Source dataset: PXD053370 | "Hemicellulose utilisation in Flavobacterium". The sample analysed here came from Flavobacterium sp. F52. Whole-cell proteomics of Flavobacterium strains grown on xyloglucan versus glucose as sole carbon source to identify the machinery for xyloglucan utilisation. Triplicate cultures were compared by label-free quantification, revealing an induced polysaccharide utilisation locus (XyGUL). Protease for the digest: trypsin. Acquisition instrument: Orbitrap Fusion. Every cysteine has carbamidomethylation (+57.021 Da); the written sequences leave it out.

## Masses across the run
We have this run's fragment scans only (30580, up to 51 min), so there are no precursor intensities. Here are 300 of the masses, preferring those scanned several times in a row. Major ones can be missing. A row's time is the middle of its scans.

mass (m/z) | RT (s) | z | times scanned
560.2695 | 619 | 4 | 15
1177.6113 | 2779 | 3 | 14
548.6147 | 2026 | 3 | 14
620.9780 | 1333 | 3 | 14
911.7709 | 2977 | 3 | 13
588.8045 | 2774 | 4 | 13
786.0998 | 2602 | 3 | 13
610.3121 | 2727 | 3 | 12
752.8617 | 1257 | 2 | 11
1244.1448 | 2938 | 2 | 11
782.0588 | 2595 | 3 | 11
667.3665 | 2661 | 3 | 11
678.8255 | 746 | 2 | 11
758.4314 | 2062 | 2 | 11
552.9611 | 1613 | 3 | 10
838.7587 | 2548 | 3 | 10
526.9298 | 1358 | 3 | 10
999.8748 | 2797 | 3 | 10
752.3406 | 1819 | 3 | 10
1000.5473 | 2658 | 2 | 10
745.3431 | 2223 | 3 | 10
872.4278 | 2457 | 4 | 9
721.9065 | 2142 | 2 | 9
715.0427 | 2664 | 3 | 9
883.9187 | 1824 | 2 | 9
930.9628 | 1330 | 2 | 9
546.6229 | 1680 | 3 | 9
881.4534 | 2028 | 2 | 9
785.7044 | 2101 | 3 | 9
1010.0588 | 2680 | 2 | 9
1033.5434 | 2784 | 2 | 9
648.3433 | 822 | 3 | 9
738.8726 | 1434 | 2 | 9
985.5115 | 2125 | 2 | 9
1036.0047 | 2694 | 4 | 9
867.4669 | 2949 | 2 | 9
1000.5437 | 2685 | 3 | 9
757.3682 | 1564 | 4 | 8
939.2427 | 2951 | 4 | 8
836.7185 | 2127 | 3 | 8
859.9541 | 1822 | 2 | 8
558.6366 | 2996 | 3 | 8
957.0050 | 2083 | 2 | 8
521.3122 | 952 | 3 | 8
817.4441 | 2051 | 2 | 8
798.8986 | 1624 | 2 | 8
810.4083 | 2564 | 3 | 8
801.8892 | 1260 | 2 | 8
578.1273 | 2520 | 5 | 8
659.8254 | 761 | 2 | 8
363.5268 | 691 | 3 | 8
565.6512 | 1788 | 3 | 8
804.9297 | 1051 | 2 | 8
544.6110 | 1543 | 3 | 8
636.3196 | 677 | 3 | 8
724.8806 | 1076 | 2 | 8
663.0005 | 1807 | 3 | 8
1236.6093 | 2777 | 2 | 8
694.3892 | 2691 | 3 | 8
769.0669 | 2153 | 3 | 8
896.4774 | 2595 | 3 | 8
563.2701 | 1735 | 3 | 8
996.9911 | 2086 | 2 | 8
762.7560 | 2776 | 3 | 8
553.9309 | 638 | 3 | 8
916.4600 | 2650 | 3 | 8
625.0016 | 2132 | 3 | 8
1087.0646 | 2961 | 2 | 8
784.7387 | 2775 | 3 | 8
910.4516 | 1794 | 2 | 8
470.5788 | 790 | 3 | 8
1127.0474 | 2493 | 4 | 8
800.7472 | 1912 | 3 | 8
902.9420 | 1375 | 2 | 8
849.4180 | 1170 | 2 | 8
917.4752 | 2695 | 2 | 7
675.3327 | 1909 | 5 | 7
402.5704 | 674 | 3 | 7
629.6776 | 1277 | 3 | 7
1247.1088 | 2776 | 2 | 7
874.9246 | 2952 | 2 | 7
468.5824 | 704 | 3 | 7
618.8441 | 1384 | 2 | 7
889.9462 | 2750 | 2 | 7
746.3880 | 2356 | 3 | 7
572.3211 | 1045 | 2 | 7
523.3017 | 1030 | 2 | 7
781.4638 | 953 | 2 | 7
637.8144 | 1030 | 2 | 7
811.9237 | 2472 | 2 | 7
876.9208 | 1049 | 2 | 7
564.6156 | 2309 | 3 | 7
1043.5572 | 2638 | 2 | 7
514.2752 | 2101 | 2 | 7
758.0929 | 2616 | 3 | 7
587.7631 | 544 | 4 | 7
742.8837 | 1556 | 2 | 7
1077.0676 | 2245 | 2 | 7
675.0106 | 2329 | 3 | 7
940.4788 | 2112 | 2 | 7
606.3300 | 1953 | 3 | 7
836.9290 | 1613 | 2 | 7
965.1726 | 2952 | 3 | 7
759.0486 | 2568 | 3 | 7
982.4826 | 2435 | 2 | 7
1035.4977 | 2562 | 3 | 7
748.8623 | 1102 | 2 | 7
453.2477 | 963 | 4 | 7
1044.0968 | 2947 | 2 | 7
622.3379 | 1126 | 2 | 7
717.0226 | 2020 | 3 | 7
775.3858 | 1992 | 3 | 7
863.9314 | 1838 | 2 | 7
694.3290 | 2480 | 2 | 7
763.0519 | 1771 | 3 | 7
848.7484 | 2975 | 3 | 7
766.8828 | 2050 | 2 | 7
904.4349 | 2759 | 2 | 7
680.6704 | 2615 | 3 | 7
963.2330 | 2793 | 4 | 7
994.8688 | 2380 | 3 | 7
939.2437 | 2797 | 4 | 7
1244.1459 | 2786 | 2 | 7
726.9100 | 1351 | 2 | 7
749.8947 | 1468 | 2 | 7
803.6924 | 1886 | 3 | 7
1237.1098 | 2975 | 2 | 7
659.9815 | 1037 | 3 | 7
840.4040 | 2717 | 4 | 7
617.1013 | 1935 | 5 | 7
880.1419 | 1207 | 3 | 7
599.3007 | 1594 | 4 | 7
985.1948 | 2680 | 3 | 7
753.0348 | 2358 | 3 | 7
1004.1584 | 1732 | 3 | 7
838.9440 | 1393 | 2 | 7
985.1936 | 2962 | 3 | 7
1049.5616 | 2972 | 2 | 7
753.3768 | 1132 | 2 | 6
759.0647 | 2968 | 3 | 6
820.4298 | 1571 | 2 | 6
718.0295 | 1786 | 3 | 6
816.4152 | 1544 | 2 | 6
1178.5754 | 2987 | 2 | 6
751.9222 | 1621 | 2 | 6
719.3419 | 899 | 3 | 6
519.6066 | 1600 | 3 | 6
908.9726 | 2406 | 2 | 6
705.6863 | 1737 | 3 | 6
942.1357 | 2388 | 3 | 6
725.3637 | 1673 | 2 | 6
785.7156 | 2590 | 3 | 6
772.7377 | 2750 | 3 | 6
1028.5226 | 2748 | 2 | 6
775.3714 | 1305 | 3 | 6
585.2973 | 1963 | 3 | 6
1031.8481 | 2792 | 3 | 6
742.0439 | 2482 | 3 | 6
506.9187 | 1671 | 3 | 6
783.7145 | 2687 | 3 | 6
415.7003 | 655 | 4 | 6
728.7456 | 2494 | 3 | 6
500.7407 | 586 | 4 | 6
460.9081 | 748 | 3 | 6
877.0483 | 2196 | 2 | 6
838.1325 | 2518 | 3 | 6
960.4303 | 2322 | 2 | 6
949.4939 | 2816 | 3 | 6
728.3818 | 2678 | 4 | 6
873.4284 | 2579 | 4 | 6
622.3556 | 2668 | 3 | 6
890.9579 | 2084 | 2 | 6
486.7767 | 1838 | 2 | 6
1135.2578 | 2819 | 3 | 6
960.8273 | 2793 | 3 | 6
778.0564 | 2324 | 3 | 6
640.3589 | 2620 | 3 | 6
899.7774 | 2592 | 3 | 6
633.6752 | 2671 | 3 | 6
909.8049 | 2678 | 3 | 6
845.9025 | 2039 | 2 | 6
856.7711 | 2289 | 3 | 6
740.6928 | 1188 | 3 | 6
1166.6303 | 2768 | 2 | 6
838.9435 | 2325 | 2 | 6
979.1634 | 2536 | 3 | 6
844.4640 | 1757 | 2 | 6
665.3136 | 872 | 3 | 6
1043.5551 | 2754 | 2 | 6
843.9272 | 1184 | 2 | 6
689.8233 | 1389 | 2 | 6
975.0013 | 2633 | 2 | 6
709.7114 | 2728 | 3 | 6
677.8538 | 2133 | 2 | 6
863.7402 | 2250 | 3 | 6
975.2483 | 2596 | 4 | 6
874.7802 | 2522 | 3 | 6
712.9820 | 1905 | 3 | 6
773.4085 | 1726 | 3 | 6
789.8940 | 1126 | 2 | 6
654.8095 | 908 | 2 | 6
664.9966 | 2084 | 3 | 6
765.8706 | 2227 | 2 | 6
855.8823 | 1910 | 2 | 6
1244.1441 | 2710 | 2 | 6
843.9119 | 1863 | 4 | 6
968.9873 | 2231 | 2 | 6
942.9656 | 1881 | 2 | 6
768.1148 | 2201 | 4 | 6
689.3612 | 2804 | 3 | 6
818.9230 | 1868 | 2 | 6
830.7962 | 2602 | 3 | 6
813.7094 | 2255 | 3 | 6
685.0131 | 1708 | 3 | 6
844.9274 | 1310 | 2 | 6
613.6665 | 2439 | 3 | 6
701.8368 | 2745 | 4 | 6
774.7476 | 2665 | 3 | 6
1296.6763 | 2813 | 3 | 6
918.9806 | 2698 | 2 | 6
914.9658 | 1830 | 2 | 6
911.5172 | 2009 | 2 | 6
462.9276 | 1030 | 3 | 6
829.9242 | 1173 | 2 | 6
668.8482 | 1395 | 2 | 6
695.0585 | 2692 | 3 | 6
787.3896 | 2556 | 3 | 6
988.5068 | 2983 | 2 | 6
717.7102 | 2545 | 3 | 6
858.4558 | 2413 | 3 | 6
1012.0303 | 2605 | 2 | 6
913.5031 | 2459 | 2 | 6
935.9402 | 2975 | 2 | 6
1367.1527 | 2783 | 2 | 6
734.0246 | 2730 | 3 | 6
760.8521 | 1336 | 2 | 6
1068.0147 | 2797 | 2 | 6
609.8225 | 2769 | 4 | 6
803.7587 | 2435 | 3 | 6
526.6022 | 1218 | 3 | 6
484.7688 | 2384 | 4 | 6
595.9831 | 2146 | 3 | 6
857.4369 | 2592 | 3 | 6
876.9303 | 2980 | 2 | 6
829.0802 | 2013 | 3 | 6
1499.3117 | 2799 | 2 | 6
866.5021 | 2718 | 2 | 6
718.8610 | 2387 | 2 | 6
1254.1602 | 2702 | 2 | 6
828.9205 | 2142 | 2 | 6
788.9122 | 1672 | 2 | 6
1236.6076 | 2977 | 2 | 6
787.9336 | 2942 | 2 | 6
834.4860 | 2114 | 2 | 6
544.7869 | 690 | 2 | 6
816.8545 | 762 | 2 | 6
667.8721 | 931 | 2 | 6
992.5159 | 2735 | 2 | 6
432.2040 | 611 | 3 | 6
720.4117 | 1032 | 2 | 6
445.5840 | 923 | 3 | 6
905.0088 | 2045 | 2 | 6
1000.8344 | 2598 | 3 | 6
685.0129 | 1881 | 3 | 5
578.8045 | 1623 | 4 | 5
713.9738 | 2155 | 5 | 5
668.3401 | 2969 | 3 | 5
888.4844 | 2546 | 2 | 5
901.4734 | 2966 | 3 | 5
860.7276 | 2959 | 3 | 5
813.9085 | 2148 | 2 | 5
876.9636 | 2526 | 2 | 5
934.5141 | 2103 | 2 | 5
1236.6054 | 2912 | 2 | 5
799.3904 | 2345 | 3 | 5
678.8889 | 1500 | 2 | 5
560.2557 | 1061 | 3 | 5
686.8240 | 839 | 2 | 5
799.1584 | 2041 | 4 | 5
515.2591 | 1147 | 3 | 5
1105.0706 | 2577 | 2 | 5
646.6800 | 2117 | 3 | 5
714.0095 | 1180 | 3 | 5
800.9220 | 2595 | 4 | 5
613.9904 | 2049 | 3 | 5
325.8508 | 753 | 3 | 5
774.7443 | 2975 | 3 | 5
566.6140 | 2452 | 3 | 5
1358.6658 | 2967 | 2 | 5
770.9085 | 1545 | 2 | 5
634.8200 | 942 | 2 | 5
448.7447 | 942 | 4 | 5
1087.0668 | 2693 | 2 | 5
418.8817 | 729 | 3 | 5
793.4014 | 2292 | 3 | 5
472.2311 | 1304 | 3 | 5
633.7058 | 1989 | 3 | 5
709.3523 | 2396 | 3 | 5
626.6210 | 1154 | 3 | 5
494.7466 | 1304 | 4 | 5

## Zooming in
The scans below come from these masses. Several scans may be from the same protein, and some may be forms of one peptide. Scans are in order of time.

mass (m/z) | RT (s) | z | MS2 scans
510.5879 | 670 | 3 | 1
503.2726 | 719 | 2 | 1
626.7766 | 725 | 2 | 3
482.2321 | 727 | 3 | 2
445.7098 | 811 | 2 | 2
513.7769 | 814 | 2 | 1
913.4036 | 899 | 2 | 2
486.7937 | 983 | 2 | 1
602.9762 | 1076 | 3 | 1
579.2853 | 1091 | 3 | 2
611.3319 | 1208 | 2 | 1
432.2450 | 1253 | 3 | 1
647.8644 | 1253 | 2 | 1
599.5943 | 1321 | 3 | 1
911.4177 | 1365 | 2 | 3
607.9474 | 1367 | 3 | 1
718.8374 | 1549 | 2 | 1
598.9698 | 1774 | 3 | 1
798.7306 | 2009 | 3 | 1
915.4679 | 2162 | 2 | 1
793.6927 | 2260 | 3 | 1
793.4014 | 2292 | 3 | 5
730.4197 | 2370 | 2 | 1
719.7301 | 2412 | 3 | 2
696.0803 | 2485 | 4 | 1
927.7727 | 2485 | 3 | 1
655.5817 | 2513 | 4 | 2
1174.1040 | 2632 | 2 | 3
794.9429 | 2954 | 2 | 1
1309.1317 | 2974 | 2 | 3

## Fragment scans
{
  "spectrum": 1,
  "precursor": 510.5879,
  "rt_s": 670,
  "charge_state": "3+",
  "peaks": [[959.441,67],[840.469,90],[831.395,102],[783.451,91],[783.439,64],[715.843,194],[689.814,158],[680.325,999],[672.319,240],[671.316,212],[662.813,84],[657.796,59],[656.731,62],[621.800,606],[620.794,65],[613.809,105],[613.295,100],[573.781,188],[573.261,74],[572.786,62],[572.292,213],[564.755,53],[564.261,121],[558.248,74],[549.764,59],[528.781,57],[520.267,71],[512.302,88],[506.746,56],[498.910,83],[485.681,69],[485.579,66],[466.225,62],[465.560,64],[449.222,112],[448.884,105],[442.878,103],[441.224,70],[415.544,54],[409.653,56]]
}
Leading candidate: GIDTSSEGGINKHSK
Conf.: highly likely, 90%
Assigned peaks: y12 3+ (415.54), y10-NH3 2+ (520.27), y10 2+ (528.78), y11 2+ (572.29), y12-H2O 2+ (613.81), y13-H2O 2+ (671.32), y13 2+ (680.33), y7 (783.45), y8 (840.47)

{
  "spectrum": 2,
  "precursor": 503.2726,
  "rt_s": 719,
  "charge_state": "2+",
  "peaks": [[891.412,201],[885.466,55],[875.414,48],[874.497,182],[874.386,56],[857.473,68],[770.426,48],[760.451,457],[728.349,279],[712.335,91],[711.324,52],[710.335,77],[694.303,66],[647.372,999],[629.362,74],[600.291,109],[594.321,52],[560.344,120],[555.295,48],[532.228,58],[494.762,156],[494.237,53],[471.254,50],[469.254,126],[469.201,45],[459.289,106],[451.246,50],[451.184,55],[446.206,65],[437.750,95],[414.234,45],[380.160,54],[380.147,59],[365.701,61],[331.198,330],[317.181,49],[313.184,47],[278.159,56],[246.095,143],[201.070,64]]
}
Leading candidate: MNISTKPSK
Conf.: almost certain, 99%
Assigned peaks: b2 (246.10), y3-H2O (313.18), int. STK (317.18), y3 (331.20), int. STKP (414.23), y8 2+ (437.75), b4 (446.21), y4 (459.29), precursor-NH3 2+ (494.76), y5 (560.34), y6-H2O (629.36), y6 (647.37), y7 (760.45), y8-NH3 (857.47), y8 (874.50)
Likely also present: IYQMHANK (2+), giving y4 (469.25), y5 (600.29), y6 (728.35), y7 (891.41)

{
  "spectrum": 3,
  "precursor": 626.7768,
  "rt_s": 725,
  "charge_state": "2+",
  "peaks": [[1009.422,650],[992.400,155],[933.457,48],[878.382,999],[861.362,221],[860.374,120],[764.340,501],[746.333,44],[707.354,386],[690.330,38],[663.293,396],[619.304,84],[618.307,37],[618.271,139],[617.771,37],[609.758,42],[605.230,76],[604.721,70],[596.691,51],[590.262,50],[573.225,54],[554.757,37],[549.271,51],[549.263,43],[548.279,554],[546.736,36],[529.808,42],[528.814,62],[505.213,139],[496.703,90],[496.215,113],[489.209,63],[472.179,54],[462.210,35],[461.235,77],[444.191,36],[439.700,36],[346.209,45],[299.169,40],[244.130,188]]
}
Leading candidate: SGVMNTDSDAQK
Conf.: almost certain, 99%
Assigned peaks: b3 (244.13), y3 (346.21), y8 2+ (439.70), y4 (461.24), b5-NH3 (472.18), b5 (489.21), y9-H2O 2+ (496.22), y9-NH3 2+ (496.70), y9 2+ (505.21), y10 2+ (554.76), b6-NH3 (573.23), b6 (590.26), precursor-H2O 2+ (617.77), precursor-NH3 2+ (618.27), y6 (663.29), y7-H2O (746.33), y7 (764.34), y8-H2O (860.37), y8-NH3 (861.36), y8 (878.38), y9-NH3 (992.40), y9 (1009.42)

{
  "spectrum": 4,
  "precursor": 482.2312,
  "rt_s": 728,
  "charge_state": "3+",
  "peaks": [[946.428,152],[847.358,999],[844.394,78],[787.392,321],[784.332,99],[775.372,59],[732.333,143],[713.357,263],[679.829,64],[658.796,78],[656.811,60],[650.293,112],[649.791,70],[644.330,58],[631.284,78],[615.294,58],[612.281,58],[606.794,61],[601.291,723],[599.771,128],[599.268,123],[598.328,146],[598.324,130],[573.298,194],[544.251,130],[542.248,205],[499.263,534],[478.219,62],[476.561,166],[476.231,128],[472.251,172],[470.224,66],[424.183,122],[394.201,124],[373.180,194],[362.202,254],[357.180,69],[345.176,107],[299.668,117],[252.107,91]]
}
Leading candidate: SERVEMDVHNTK
Conf.: almost certain, 99%
Assigned peaks: int. HN (252.11), y5 2+ (299.67), y3-NH3 (345.18), y6 2+ (357.18), y3 (362.20), b3 (373.18), b7 2+ (424.18), b4 (472.25), precursor-H2O 3+ (476.23), precursor-NH3 3+ (476.56), y8-H2O 2+ (478.22), y4 (499.26), b9 2+ (542.25), a5 (573.30), y5 (598.33), b10 2+ (599.27), b10 2+ isotope (599.77), b5 (601.29), b11 2+ (649.79), y6 (713.36), b6 (732.33), y7 (844.39), b7 (847.36), b8 (946.43)

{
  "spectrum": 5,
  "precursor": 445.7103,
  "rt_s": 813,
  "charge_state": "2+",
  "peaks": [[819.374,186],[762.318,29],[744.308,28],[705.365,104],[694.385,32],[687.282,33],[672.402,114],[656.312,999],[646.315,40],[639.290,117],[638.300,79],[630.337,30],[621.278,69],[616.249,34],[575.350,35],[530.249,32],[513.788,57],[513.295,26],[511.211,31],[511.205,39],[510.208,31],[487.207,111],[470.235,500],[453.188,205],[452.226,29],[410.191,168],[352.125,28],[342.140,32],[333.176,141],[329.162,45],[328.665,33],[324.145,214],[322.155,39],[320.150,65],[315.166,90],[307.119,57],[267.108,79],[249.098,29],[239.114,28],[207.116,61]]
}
Leading candidate: AYWHEGK
Conf.: almost certain, 99%
Assigned peaks: int. HE-CO (239.11), int. HE-H2O (249.10), int. HE (267.11), y3-H2O (315.17), y5-NH3 2+ (320.15), int. WH (324.15), y3 (333.18), y6 2+ (410.19), y4-H2O (452.23), int. WHE (453.19), y4 (470.24), int. YWH (487.21), int. WHEG (510.21), int. YWHE (616.25), y5-H2O (638.30), y5-NH3 (639.29), y5 (656.31), b5 (687.28), b6 (744.31), y6 (819.37)

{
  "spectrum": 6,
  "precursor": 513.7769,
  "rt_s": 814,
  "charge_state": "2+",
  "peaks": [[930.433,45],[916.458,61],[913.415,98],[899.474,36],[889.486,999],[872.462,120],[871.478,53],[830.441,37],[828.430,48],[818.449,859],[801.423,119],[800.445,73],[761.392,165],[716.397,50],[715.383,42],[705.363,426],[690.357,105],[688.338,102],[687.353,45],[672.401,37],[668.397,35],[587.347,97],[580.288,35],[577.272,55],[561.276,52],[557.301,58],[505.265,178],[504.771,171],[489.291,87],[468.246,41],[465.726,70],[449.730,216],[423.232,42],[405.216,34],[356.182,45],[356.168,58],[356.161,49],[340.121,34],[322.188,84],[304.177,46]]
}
Leading candidate: HAITDRWK
Conf.: almost certain, 99%
Assigned peaks: b3-H2O (304.18), b3 (322.19), b4 (423.23), y3 (489.29), precursor-H2O 2+ (504.77), precursor-NH3 2+ (505.27), y5-H2O (687.35), y5-NH3 (688.34), y5 (705.36), y6-H2O (800.45), y6-NH3 (801.42), y6 (818.45), y7-H2O (871.48), y7-NH3 (872.46), y7 (889.49)

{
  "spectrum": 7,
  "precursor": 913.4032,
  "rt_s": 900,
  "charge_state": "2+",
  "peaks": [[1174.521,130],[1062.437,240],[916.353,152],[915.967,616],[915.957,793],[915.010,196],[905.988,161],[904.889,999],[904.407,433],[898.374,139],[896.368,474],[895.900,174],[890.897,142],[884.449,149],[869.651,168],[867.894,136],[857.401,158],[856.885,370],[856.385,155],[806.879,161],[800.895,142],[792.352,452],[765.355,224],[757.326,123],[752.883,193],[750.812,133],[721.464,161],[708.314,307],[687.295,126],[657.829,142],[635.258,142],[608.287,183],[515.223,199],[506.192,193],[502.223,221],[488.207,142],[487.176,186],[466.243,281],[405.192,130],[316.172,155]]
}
Leading candidate: NQSGQHLEHSPFCER
Conf.: almost certain, 99%
Assigned peaks: b5 (515.22), b11 2+ (608.29), b6-NH3 (635.26), y5 (708.31), b7 (765.36), y13 2+ (792.35), y14 2+ (856.39), precursor-H2O 2+ (904.41), precursor-NH3 2+ (904.89), y9 (1174.52)

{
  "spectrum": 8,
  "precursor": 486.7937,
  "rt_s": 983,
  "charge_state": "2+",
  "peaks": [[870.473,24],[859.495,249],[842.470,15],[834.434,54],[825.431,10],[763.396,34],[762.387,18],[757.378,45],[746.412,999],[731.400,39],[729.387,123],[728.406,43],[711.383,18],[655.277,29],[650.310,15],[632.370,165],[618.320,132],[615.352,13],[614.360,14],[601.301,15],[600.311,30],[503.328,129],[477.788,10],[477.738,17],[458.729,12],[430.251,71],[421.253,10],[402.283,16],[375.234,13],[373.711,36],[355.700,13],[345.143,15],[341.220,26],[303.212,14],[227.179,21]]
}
Leading candidate: LINELSKR
Conf.: about even, 50%
Lower-ranked matches: IINEISKR, about even, 50%
Assigned peaks (top candidate): y2 (303.21), b3 (341.22), y6 2+ (373.71), y7 2+ (430.25), precursor-H2O 2+ (477.79), y4 (503.33), y5-H2O (614.36), y5 (632.37), y6-H2O (728.41), y6-NH3 (729.39), y6 (746.41), y7-NH3 (842.47), y7 (859.50)

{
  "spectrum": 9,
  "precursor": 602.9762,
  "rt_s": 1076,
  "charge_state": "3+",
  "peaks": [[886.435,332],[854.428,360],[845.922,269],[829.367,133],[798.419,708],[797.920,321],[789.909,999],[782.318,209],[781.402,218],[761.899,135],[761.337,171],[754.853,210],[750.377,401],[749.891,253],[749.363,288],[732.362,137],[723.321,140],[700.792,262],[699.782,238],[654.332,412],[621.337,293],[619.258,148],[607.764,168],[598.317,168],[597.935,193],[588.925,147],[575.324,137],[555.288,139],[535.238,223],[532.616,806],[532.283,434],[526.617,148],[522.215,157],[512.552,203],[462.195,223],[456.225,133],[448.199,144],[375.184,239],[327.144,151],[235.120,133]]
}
Leading candidate: VEGTISKNDLEMASGKK
Conf.: highly likely, 90%
Assigned peaks: y6 (621.34), y12 2+ (654.33), y7-H2O (732.36), y7 (750.38), y15-NH3 2+ (781.40), y15 2+ (789.91), y16-NH3 2+ (845.92), y16 2+ (854.43)

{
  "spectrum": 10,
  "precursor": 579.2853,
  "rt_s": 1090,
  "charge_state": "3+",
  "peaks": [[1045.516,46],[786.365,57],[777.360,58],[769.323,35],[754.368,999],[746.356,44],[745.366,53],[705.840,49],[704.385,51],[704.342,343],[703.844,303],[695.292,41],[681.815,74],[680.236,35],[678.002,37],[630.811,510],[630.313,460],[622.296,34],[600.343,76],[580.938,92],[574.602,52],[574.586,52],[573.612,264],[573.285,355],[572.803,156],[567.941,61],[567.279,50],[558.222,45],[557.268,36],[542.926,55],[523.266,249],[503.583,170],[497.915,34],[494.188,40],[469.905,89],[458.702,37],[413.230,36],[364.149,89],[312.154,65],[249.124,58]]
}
Leading candidate: EVTFDVSDKDRPAEK
Conf.: highly likely, 90%
Assigned peaks: int. TF (249.12), b3-H2O (312.15), int. TFD (364.15), y7-H2O 2+ (413.23), y9 2+ (523.27), y10 2+ (572.80), precursor-H2O 3+ (573.29), precursor-NH3 3+ (573.61), y5 (600.34), y11 2+ (630.31), y11 2+ isotope (630.81), y12 2+ (703.84), y12 2+ isotope (704.34), y13-H2O 2+ (745.37), y13 2+ (754.37), b14-H2O 2+ (786.37), y9 (1045.52)

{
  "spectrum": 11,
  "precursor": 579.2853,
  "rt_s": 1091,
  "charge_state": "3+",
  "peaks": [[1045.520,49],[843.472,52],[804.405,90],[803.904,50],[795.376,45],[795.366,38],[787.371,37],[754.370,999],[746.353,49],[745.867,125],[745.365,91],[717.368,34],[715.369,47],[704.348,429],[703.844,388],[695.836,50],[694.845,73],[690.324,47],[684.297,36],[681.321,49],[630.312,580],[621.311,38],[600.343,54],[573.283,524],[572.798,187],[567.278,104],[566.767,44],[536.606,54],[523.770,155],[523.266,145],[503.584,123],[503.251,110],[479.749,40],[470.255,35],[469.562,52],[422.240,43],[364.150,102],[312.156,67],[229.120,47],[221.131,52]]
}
Same precursor as scan 10 and at about the same time. The peaks in common include that scan's y5, y9, y9 2+, y10 2+, y11 2+, y12 2+ and y13 2+.
Leading candidate: EVTFDVSDKDRPAEK
Conf.: almost certain, 99%
Assigned peaks: b2 (229.12), b3-H2O (312.16), int. TFD (364.15), y7 2+ (422.24), y8 2+ (479.75), y13 3+ (503.25), y13 3+ isotope (503.58), y9 2+ (523.27), y9 2+ isotope (523.77), y10 2+ (572.80), precursor-H2O 3+ (573.28), y5 (600.34), y11-H2O 2+ (621.31), y11 2+ (630.31), y12-H2O 2+ (694.85), y12 2+ (703.84), y12 2+ isotope (704.35), y6 (715.37), y13-H2O 2+ (745.37), y13-H2O 2+ isotope (745.87), y13 2+ (754.37), b14 2+ (795.38), y14 2+ (803.90), y14 2+ isotope (804.41), y7 (843.47), y9 (1045.52)

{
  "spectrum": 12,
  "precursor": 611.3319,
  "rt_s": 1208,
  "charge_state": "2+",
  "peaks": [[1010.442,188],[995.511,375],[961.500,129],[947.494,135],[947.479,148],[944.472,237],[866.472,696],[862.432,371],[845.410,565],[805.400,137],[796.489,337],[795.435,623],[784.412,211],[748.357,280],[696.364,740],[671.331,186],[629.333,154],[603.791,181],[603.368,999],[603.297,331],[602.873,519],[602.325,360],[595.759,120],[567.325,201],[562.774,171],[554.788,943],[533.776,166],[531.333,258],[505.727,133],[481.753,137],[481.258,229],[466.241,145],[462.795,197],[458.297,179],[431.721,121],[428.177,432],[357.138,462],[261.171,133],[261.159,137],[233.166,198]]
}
Leading candidate: LFVSEDTVRR
Conf.: highly likely, 90%
Assigned peaks: a2 (233.17), b2 (261.16), y7 2+ (431.72), y8 2+ (481.26), y4 (531.33), y9 2+ (554.79), precursor-H2O 2+ (602.33), y5-NH3 (629.33), y7-NH3 (845.41), y7 (862.43), y8-NH3 (944.47), y8 (961.50)

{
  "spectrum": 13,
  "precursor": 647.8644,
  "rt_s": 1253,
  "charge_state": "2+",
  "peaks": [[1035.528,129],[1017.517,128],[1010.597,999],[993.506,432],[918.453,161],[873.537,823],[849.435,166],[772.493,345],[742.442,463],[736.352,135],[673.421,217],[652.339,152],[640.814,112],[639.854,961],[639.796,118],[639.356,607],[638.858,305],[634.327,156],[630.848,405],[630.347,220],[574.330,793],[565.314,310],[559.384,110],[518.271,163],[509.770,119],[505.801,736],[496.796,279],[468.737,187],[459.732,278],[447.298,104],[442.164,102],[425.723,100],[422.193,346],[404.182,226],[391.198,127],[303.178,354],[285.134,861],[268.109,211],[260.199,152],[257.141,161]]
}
Leading candidate: FHHTVNLSVLK
Conf.: almost certain, 99%
Assigned peaks: a2 (257.14), y2 (260.20), b2 (285.13), b3-H2O (404.18), b3 (422.19), b8-H2O 2+ (459.73), b8 2+ (468.74), y9-H2O 2+ (496.80), y9 2+ (505.80), b9 2+ (518.27), y5 (559.38), y10 2+ (574.33), precursor-H2O 2+ (638.86), precursor-NH3 2+ (639.36), y6 (673.42), b6 (736.35), y7 (772.49), b7 (849.44), y8 (873.54), b8-H2O (918.45), y9 (1010.60), b9-H2O (1017.52), b9 (1035.53)

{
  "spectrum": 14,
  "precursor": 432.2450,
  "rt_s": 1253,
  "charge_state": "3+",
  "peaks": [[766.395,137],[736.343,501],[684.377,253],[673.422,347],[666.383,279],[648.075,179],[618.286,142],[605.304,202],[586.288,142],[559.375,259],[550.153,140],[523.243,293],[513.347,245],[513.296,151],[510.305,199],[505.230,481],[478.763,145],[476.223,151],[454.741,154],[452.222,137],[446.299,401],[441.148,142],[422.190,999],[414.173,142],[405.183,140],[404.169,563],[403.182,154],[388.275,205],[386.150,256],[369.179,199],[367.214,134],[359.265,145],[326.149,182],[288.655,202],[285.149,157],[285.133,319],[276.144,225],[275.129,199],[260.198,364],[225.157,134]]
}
Same neutral mass as scan 13, at another charge and at about the same time. The peaks in common include that scan's b2, b3, b6, y2, y5 and y6.
Leading candidate: FHHTVNLSVLK
Conf.: almost certain, 99%
Assigned peaks: y2 (260.20), b2 (285.13), y3 (359.27), b3 (422.19), y4 (446.30), int. HTVN (452.22), b4-H2O (505.23), b4 (523.24), y5 (559.38), y6 (673.42), b6 (736.34)

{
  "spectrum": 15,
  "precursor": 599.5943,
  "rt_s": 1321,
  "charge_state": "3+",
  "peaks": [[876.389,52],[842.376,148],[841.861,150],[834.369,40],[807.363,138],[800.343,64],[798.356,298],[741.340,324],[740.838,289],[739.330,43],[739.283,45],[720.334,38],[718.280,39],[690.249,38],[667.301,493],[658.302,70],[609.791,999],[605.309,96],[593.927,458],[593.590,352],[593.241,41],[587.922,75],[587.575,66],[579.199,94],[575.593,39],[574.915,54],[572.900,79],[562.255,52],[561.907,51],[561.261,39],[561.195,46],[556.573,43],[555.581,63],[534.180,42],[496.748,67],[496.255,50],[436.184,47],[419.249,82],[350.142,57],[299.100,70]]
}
Leading candidate: GGSDFDPEGKSDGEIMR
Conf.: almost certain, 99%
Assigned peaks: b4-H2O (299.10), y3 (419.25), y9 2+ (496.75), b6-H2O (561.20), y10 2+ (561.26), b6 (579.20), precursor-H2O 3+ (593.59), precursor-NH3 3+ (593.93), y5 (605.31), y11 2+ (609.79), y12-H2O 2+ (658.30), y12 2+ (667.30), y6 (720.33), y13 2+ (740.84), y13 2+ isotope (741.34), y14 2+ (798.36), y7 (807.36), y15 2+ (841.86)

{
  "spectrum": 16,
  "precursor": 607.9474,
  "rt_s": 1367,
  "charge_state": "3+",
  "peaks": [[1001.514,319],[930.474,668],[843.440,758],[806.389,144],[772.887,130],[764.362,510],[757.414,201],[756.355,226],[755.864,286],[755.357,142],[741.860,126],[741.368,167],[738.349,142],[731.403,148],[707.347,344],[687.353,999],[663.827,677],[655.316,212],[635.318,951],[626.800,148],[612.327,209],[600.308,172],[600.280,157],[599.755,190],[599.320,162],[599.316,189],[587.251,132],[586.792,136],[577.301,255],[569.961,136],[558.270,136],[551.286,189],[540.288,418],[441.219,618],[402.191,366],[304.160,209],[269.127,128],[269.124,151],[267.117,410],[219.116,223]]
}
Leading candidate: YMNSGPGNASGVFVHER
Conf.: almost certain, 99%
Assigned peaks: a2 (267.12), int. PGN (269.12), y2 (304.16), y3 (441.22), y4 (540.29), y11 2+ (586.79), y12-NH3 2+ (626.80), y12 2+ (635.32), y13-NH3 2+ (655.32), y13 2+ (663.83), y5 (687.35), y14 2+ (707.35), y15-H2O 2+ (755.36), y15 2+ (764.36), y7 (843.44), y8 (930.47), y9 (1001.51)

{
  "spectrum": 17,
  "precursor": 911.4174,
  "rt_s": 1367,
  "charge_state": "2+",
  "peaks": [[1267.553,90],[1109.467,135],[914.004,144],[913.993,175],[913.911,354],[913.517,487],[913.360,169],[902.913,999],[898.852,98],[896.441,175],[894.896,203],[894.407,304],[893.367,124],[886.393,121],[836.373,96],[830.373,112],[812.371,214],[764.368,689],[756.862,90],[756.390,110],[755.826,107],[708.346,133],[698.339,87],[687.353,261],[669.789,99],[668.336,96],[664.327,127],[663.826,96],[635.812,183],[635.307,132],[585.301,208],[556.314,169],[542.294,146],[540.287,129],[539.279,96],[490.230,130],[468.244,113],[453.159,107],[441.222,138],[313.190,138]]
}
Same neutral mass as scan 16, in a different charge state and at about the same time. Shared peaks include that scan's y3, y4, y5, y13 2+ and y15 2+.
Leading candidate: YMNSGPGNASGVFVHER
Conf.: highly likely, 90%
Assigned peaks: y3 (441.22), y4 (540.29), y13 2+ (663.83), y13 2+ isotope (664.33), y5 (687.35), y14-H2O 2+ (698.34), y15 2+ (764.37), precursor-NH3 2+ (902.91)

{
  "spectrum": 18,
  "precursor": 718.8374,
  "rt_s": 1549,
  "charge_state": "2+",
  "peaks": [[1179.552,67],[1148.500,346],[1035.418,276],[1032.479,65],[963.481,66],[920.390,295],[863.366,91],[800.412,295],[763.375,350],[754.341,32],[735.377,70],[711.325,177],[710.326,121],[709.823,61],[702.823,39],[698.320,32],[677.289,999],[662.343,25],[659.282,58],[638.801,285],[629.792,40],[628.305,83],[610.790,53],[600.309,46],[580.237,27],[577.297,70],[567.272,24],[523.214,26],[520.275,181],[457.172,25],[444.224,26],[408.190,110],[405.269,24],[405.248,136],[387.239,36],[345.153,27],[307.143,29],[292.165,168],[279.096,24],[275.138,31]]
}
Leading candidate: WASEYPDNVEVK
Conf.: highly likely, 90%
Assigned peaks: b3 (345.15), precursor-H2O 2+ (709.82), precursor-NH3 2+ (710.33), y7 (800.41), y8 (963.48), y10 (1179.55)

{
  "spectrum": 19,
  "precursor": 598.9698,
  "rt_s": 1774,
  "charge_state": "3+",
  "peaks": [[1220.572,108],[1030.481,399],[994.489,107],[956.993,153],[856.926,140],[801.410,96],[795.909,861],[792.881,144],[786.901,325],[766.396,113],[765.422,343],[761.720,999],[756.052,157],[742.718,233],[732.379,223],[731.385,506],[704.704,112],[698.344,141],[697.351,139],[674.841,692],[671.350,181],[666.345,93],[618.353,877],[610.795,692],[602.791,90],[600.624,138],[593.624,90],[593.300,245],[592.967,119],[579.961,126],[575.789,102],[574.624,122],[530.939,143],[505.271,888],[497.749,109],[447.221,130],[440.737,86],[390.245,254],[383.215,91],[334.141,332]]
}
Leading candidate: GFELKPENDFLDSRK
Conf.: almost certain, 99%
Assigned peaks: b3 (334.14), y6 2+ (383.22), y3 (390.25), b4 (447.22), y8 2+ (497.75), y4 (505.27), y13 3+ (530.94), y14 3+ (579.96), precursor-H2O 3+ (592.97), precursor-NH3 3+ (593.30), y10 2+ (610.80), y5 (618.35), y11 2+ (674.84), y12 2+ (731.39), y6 (765.42), y13-H2O 2+ (786.90), y13 2+ (795.91), b7 (801.41), y8 (994.49), b9 (1030.48), y10 (1220.57)

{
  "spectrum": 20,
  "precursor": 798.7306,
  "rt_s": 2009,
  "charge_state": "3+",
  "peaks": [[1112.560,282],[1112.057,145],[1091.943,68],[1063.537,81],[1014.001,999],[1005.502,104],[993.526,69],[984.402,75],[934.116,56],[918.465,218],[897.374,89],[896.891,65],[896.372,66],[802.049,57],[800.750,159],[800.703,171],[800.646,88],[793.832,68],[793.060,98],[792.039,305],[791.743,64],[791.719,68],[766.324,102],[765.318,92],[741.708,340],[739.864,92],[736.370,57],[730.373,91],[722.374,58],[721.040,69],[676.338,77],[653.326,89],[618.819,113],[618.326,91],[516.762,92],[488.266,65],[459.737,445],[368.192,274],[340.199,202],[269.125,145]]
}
Leading candidate: GNPVPNVAHFDLTNPM(+15.99)ASQQLK
Conf.: about even, 60%
Assigned peaks: b3 (269.13), a4 (340.20), b4 (368.19), y8 2+ (459.74), y9 2+ (516.76), y20 3+ (741.71), precursor-NH3 3+ (793.06), y8 (918.47), y18-NH3 2+ (1005.50), y18 2+ (1014.00), y19 2+ (1063.54), y20 2+ (1112.06), y20 2+ isotope (1112.56)

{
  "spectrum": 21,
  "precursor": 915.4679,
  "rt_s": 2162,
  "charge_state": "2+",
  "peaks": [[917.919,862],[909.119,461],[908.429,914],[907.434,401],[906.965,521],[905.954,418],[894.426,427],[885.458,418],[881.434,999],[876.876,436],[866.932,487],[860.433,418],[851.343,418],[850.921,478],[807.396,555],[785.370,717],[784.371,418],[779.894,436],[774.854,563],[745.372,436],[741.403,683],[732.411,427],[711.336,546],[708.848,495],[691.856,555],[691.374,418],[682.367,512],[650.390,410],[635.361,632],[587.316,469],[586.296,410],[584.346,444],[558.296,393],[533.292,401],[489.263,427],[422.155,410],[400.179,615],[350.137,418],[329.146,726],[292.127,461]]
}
Leading candidate: no peptide assigned

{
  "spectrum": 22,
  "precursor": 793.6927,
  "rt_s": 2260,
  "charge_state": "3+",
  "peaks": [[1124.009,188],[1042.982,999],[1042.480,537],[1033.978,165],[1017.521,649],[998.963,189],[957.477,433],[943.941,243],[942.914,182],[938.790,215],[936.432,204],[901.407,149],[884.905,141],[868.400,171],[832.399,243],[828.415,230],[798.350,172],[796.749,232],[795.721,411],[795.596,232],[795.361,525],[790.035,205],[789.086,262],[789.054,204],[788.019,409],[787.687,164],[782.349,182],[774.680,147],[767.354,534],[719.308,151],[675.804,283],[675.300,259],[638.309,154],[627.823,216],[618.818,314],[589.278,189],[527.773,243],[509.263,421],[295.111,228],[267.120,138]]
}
Leading candidate: unidentified

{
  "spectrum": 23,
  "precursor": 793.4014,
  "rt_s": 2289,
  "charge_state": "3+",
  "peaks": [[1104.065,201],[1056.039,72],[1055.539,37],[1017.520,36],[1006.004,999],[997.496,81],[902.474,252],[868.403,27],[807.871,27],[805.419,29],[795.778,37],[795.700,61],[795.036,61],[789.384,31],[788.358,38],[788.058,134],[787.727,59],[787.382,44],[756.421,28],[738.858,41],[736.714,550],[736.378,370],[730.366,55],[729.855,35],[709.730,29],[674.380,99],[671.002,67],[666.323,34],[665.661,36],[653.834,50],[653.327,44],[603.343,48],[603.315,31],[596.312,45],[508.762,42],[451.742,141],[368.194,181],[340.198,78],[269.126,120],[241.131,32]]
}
Leading candidate: GNPVPNVAHFDLTNPMASQQLK
Conf.: highly likely, 90%
Assigned peaks: a3 (241.13), b3 (269.13), a4 (340.20), b4 (368.19), y8 2+ (451.74), y9 2+ (508.76), y5 (603.34), y6 (674.38), b14-H2O 2+ (729.86), y20 3+ (736.38), y20 3+ isotope (736.71), b14 2+ (738.86), b15 2+ (787.38), precursor-NH3 3+ (787.73), precursor-NH3 3+ isotope (788.06), y7 (805.42), y8 (902.47), y18-NH3 2+ (997.50), y18 2+ (1006.00), y19 2+ (1055.54), y19 2+ isotope (1056.04), y20 2+ (1104.07)

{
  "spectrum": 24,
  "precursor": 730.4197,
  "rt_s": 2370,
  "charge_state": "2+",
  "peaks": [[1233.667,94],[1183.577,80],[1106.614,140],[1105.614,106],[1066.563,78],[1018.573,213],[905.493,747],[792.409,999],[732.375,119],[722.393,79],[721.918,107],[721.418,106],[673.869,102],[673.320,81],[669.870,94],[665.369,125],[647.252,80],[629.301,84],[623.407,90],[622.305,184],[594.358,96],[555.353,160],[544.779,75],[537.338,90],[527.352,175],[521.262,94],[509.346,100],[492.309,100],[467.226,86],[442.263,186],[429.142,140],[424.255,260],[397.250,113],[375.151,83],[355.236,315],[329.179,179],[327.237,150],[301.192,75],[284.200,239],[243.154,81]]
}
Leading candidate: LLGASIIGLTSSAEK
Conf.: almost certain, 99%
Assigned peaks: b3 (284.20), a4 (327.24), y3-H2O (329.18), b4 (355.24), int. SSAE (375.15), b5-H2O (424.26), b5 (442.26), y5 (521.26), a6 (527.35), b6-H2O (537.34), b6 (555.35), y6 (622.31), y14-NH3 2+ (665.37), y14 2+ (673.87), precursor-H2O 2+ (721.42), precursor-NH3 2+ (721.92), y8 (792.41), y9 (905.49), y10 (1018.57), y11 (1105.61), y11 isotope (1106.61), y13 (1233.67)

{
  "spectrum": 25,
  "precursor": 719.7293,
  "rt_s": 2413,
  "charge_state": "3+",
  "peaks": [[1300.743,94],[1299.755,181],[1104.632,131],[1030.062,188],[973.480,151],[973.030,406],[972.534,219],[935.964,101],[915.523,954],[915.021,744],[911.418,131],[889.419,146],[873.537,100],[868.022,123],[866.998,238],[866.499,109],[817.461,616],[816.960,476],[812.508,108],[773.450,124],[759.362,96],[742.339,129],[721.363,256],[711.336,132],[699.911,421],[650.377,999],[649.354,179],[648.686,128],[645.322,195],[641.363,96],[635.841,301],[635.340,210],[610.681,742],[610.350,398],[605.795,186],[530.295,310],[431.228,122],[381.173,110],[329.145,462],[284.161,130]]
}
Leading candidate: VNDPVSFVPVTELSDKGIIK
Conf.: highly likely, 90%
Assigned peaks: int. PVS (284.16), b3 (329.15), int. PVSF (431.23), int. PVSFV (530.30), y17 3+ (610.35), y17 3+ isotope (610.68), y12 2+ (650.38), y13 2+ (699.91), b7-NH3 (742.34), b7 (759.36), y14 2+ (773.45), y15 2+ (816.96), y15 2+ isotope (817.46), y16 2+ (866.50), y8 (873.54), y17 2+ (915.02), y17 2+ isotope (915.52), y18 2+ (972.53), y18 2+ isotope (973.03), y12 (1299.76)

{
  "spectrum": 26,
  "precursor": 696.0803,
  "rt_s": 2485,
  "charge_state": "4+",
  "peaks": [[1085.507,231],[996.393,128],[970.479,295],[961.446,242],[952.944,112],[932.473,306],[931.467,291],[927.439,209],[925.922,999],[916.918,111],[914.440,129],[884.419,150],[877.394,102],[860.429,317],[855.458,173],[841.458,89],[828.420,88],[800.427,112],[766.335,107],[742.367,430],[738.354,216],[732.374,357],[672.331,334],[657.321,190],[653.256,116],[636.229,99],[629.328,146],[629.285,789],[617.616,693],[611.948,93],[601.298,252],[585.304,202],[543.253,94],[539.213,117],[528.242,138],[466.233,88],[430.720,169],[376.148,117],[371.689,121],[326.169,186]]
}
Leading candidate: MKPDLFQAPDYYNLDDLLTDEHK
Conf.: almost certain, 99%
Assigned peaks: int. PDL (326.17), y6 2+ (371.69), int. PDY (376.15), b7 2+ (430.72), b8 2+ (466.23), y4 (528.24), int. PDYY (539.21), y9 2+ (543.25), b5 (585.30), int. PDLFQ (601.30), y15 3+ (617.62), y5 (629.29), int. PDYYN (653.26), int. PDLFQA (672.33), b6 (732.37), y12 2+ (738.35), y6 (742.37), int. PDYYNL (766.34), y7 (855.46), b7 (860.43), y14 2+ (877.39), b8-NH3 (914.44), y15-H2O 2+ (916.92), y15 2+ (925.92), b8 (931.47), b8 isotope (932.47), y16 2+ (961.45), y8 (970.48), y9 (1085.51)

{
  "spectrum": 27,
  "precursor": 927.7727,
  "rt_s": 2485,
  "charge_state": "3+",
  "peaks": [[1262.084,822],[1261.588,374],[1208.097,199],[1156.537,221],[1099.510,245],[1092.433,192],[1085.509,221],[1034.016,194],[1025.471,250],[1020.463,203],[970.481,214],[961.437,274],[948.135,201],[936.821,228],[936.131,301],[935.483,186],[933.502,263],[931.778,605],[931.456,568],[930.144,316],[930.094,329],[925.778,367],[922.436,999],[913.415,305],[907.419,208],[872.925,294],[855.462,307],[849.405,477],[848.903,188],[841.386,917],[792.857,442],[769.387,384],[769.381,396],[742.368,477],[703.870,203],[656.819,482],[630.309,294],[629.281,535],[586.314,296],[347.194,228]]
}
The same neutral mass as scan 26, at another charge and at about the same time. Recurring here: that scan's b8, y5, y6, y7, y8, y9 and y16 2+.
Leading candidate: MKPDLFQAPDYYNLDDLLTDEHK
Conf.: highly likely, 90%
Assigned peaks: y5 (629.28), y11 2+ (656.82), y6 (742.37), b14 2+ (848.90), y7 (855.46), b8 (931.46), y16 2+ (961.44), y8 (970.48), b17 2+ (1020.46), y17 2+ (1025.47), y9 (1085.51), y21 2+ (1261.59), y21 2+ isotope (1262.08)

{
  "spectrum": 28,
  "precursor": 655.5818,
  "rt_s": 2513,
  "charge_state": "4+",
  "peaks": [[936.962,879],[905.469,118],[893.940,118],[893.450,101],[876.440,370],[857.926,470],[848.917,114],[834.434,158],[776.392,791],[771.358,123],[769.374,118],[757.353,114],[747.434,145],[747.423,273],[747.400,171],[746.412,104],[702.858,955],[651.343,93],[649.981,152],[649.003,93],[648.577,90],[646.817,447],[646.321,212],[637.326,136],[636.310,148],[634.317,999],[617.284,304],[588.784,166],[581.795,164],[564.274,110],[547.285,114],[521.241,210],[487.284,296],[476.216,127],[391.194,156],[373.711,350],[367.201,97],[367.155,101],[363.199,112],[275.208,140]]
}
Leading candidate: DKYNLISAYFIEYDHFIPDKK
Conf.: almost certain, 99%
Assigned peaks: y2 (275.21), int. YNL (391.19), y4 (487.28), b4 (521.24), y9 2+ (581.80), b5-NH3 (617.28), b5 (634.32), y10 2+ (646.32), y11 2+ (702.86), b6 (747.40), y6 (747.43), y12 2+ (776.39), b7 (834.43), y13-H2O 2+ (848.92), y13 2+ (857.93), y14 2+ (893.45), b8 (905.47)

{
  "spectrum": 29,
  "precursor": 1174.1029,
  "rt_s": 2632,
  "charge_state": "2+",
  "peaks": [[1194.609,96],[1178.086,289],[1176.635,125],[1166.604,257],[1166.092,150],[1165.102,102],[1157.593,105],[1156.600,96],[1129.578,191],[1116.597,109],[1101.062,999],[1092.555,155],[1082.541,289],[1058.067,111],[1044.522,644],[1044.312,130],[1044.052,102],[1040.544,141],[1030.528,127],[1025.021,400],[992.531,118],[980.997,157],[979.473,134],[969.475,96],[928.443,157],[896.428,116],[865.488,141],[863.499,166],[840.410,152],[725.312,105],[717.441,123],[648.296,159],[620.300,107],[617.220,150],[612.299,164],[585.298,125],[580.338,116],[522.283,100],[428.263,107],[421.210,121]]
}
Leading candidate: IANPSEIDSLLSDEAYKQLIGA
Conf.: highly likely, 90%
Assigned peaks: b6 (612.30), b8 (840.41), y8 (863.50), b18-NH3 2+ (979.47), y9 (992.53), y19 2+ (1025.02), b10 (1040.54), b19 2+ (1044.52), b20-NH3 2+ (1092.56), b20 2+ (1101.06), b21 2+ (1129.58), precursor-H2O 2+ (1165.10), y11 (1194.61)

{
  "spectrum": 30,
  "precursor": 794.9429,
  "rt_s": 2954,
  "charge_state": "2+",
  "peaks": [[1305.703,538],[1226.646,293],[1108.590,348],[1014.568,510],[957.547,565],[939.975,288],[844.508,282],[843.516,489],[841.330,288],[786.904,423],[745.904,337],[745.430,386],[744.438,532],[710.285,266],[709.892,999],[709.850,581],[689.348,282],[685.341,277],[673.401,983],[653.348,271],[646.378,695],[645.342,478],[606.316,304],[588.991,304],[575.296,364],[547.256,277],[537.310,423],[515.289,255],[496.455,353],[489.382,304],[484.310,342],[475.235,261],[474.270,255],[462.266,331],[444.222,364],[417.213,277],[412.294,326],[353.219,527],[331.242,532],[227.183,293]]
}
Leading candidate: VAISGFGNVAWGVALK
Conf.: highly likely, 90%
Assigned peaks: b4-H2O (353.22), y4-H2O (412.29), y13 2+ (653.35), y6 (673.40), y14 2+ (709.89), y7 (744.44), y9 (957.55), y10 (1014.57), y13 (1305.70)

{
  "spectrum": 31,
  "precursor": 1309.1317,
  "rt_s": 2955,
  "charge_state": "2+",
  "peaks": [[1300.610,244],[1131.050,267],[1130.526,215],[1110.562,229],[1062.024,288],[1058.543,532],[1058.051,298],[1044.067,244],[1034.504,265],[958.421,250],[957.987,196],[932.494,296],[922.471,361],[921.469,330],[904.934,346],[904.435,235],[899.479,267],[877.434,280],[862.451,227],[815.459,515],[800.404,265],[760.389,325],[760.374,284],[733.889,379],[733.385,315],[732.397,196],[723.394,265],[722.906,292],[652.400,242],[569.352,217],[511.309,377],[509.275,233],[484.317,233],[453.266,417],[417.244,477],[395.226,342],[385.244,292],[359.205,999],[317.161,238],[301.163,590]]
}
Leading candidate: ASLIVSVGADFLGDWQGGGYDAGYAK
Conf.: about even, 60%
Assigned peaks: b4 (385.24), b5 (484.32), y5 (509.28), b7-H2O (652.40), y10 (958.42), precursor-NH3 2+ (1300.61)

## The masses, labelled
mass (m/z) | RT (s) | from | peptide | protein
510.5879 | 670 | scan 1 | GIDTSSEGGINKHSK | -
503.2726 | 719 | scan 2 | MNISTKPSK | -
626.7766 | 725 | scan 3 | SGVMNTDSDAQK | -
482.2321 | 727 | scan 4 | SERVEMDVHNTK | RND family efflux transporter, MFP subunit (A0ABY0M7T0)
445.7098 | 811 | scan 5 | AYWHEGK | rpmF
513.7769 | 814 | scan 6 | HAITDRWK | -
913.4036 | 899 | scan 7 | NQSGQHLEHSPFCER | Homogentisate 1,2-dioxygenase (A0ABY0LDB6)
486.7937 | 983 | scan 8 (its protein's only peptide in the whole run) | LINELSKR (I or L uncertain) | Carrier domain-containing protein (A0A246G7M9) (rests on one peptide)
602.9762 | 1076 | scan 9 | VEGTISKNDLEMASGKK | RND family efflux transporter, MFP subunit (A0ABY0M7T0)
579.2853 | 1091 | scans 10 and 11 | EVTFDVSDKDRPAEK | -
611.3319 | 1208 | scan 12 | LFVSEDTVRR | -
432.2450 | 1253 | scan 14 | FHHTVNLSVLK | Glutamate dehydrogenase (A0A444W0T0)
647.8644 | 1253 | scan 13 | FHHTVNLSVLK | Glutamate dehydrogenase (A0A444W0T0)
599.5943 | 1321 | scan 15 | GGSDFDPEGKSDGEIMR | Glutamate dehydrogenase (A0A444W0T0)
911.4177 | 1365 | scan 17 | YMNSGPGNASGVFVHER | -
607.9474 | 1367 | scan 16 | YMNSGPGNASGVFVHER | -
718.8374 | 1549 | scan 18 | WASEYPDNVEVK | -
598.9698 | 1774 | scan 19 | GFELKPENDFLDSRK | Homogentisate 1,2-dioxygenase (A0ABY0LDB6)
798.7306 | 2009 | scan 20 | GNPVPNVAHFDLTNPM(+15.99)ASQQLK (uncertain) | -
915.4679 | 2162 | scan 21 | unknown | -
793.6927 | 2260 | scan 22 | unknown | -
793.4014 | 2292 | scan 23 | GNPVPNVAHFDLTNPMASQQLK | -
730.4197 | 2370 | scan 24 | LLGASIIGLTSSAEK | -
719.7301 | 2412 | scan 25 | VNDPVSFVPVTELSDKGIIK | -
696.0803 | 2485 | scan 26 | MKPDLFQAPDYYNLDDLLTDEHK | -
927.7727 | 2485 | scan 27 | MKPDLFQAPDYYNLDDLLTDEHK | -
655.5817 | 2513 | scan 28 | DKYNLISAYFIEYDHFIPDKK | -
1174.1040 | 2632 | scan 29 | IANPSEIDSLLSDEAYKQLIGA | -
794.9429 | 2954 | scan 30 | VAISGFGNVAWGVALK | Glutamate dehydrogenase (A0A444W0T0)
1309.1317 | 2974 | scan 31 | ASLIVSVGADFLGDWQGGGYDAGYAK (uncertain) | -

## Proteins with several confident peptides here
- Scans 4 and 9: 2 peptides of RND family efflux transporter, MFP subunit (SAMN02927916_0002, A0ABY0M7T0, Flavobacterium anhuiense). These scans cover residues 133-149 and 262-273 of its 362 residues.
- Scans 7 and 19: 2 peptides of Homogentisate 1,2-dioxygenase (SAMN02927916_1140, A0ABY0LDB6, Flavobacterium anhuiense). These scans cover residues 78-92 and 185-199 of its 385 residues.
- Scans 13, 14, 15 and 30: 3 peptides of Glutamate dehydrogenase (NU08_1692, A0A444W0T0, Flavobacterium anhuiense). These scans cover residues 95-105, 127-143 and 233-248 of its 447 residues.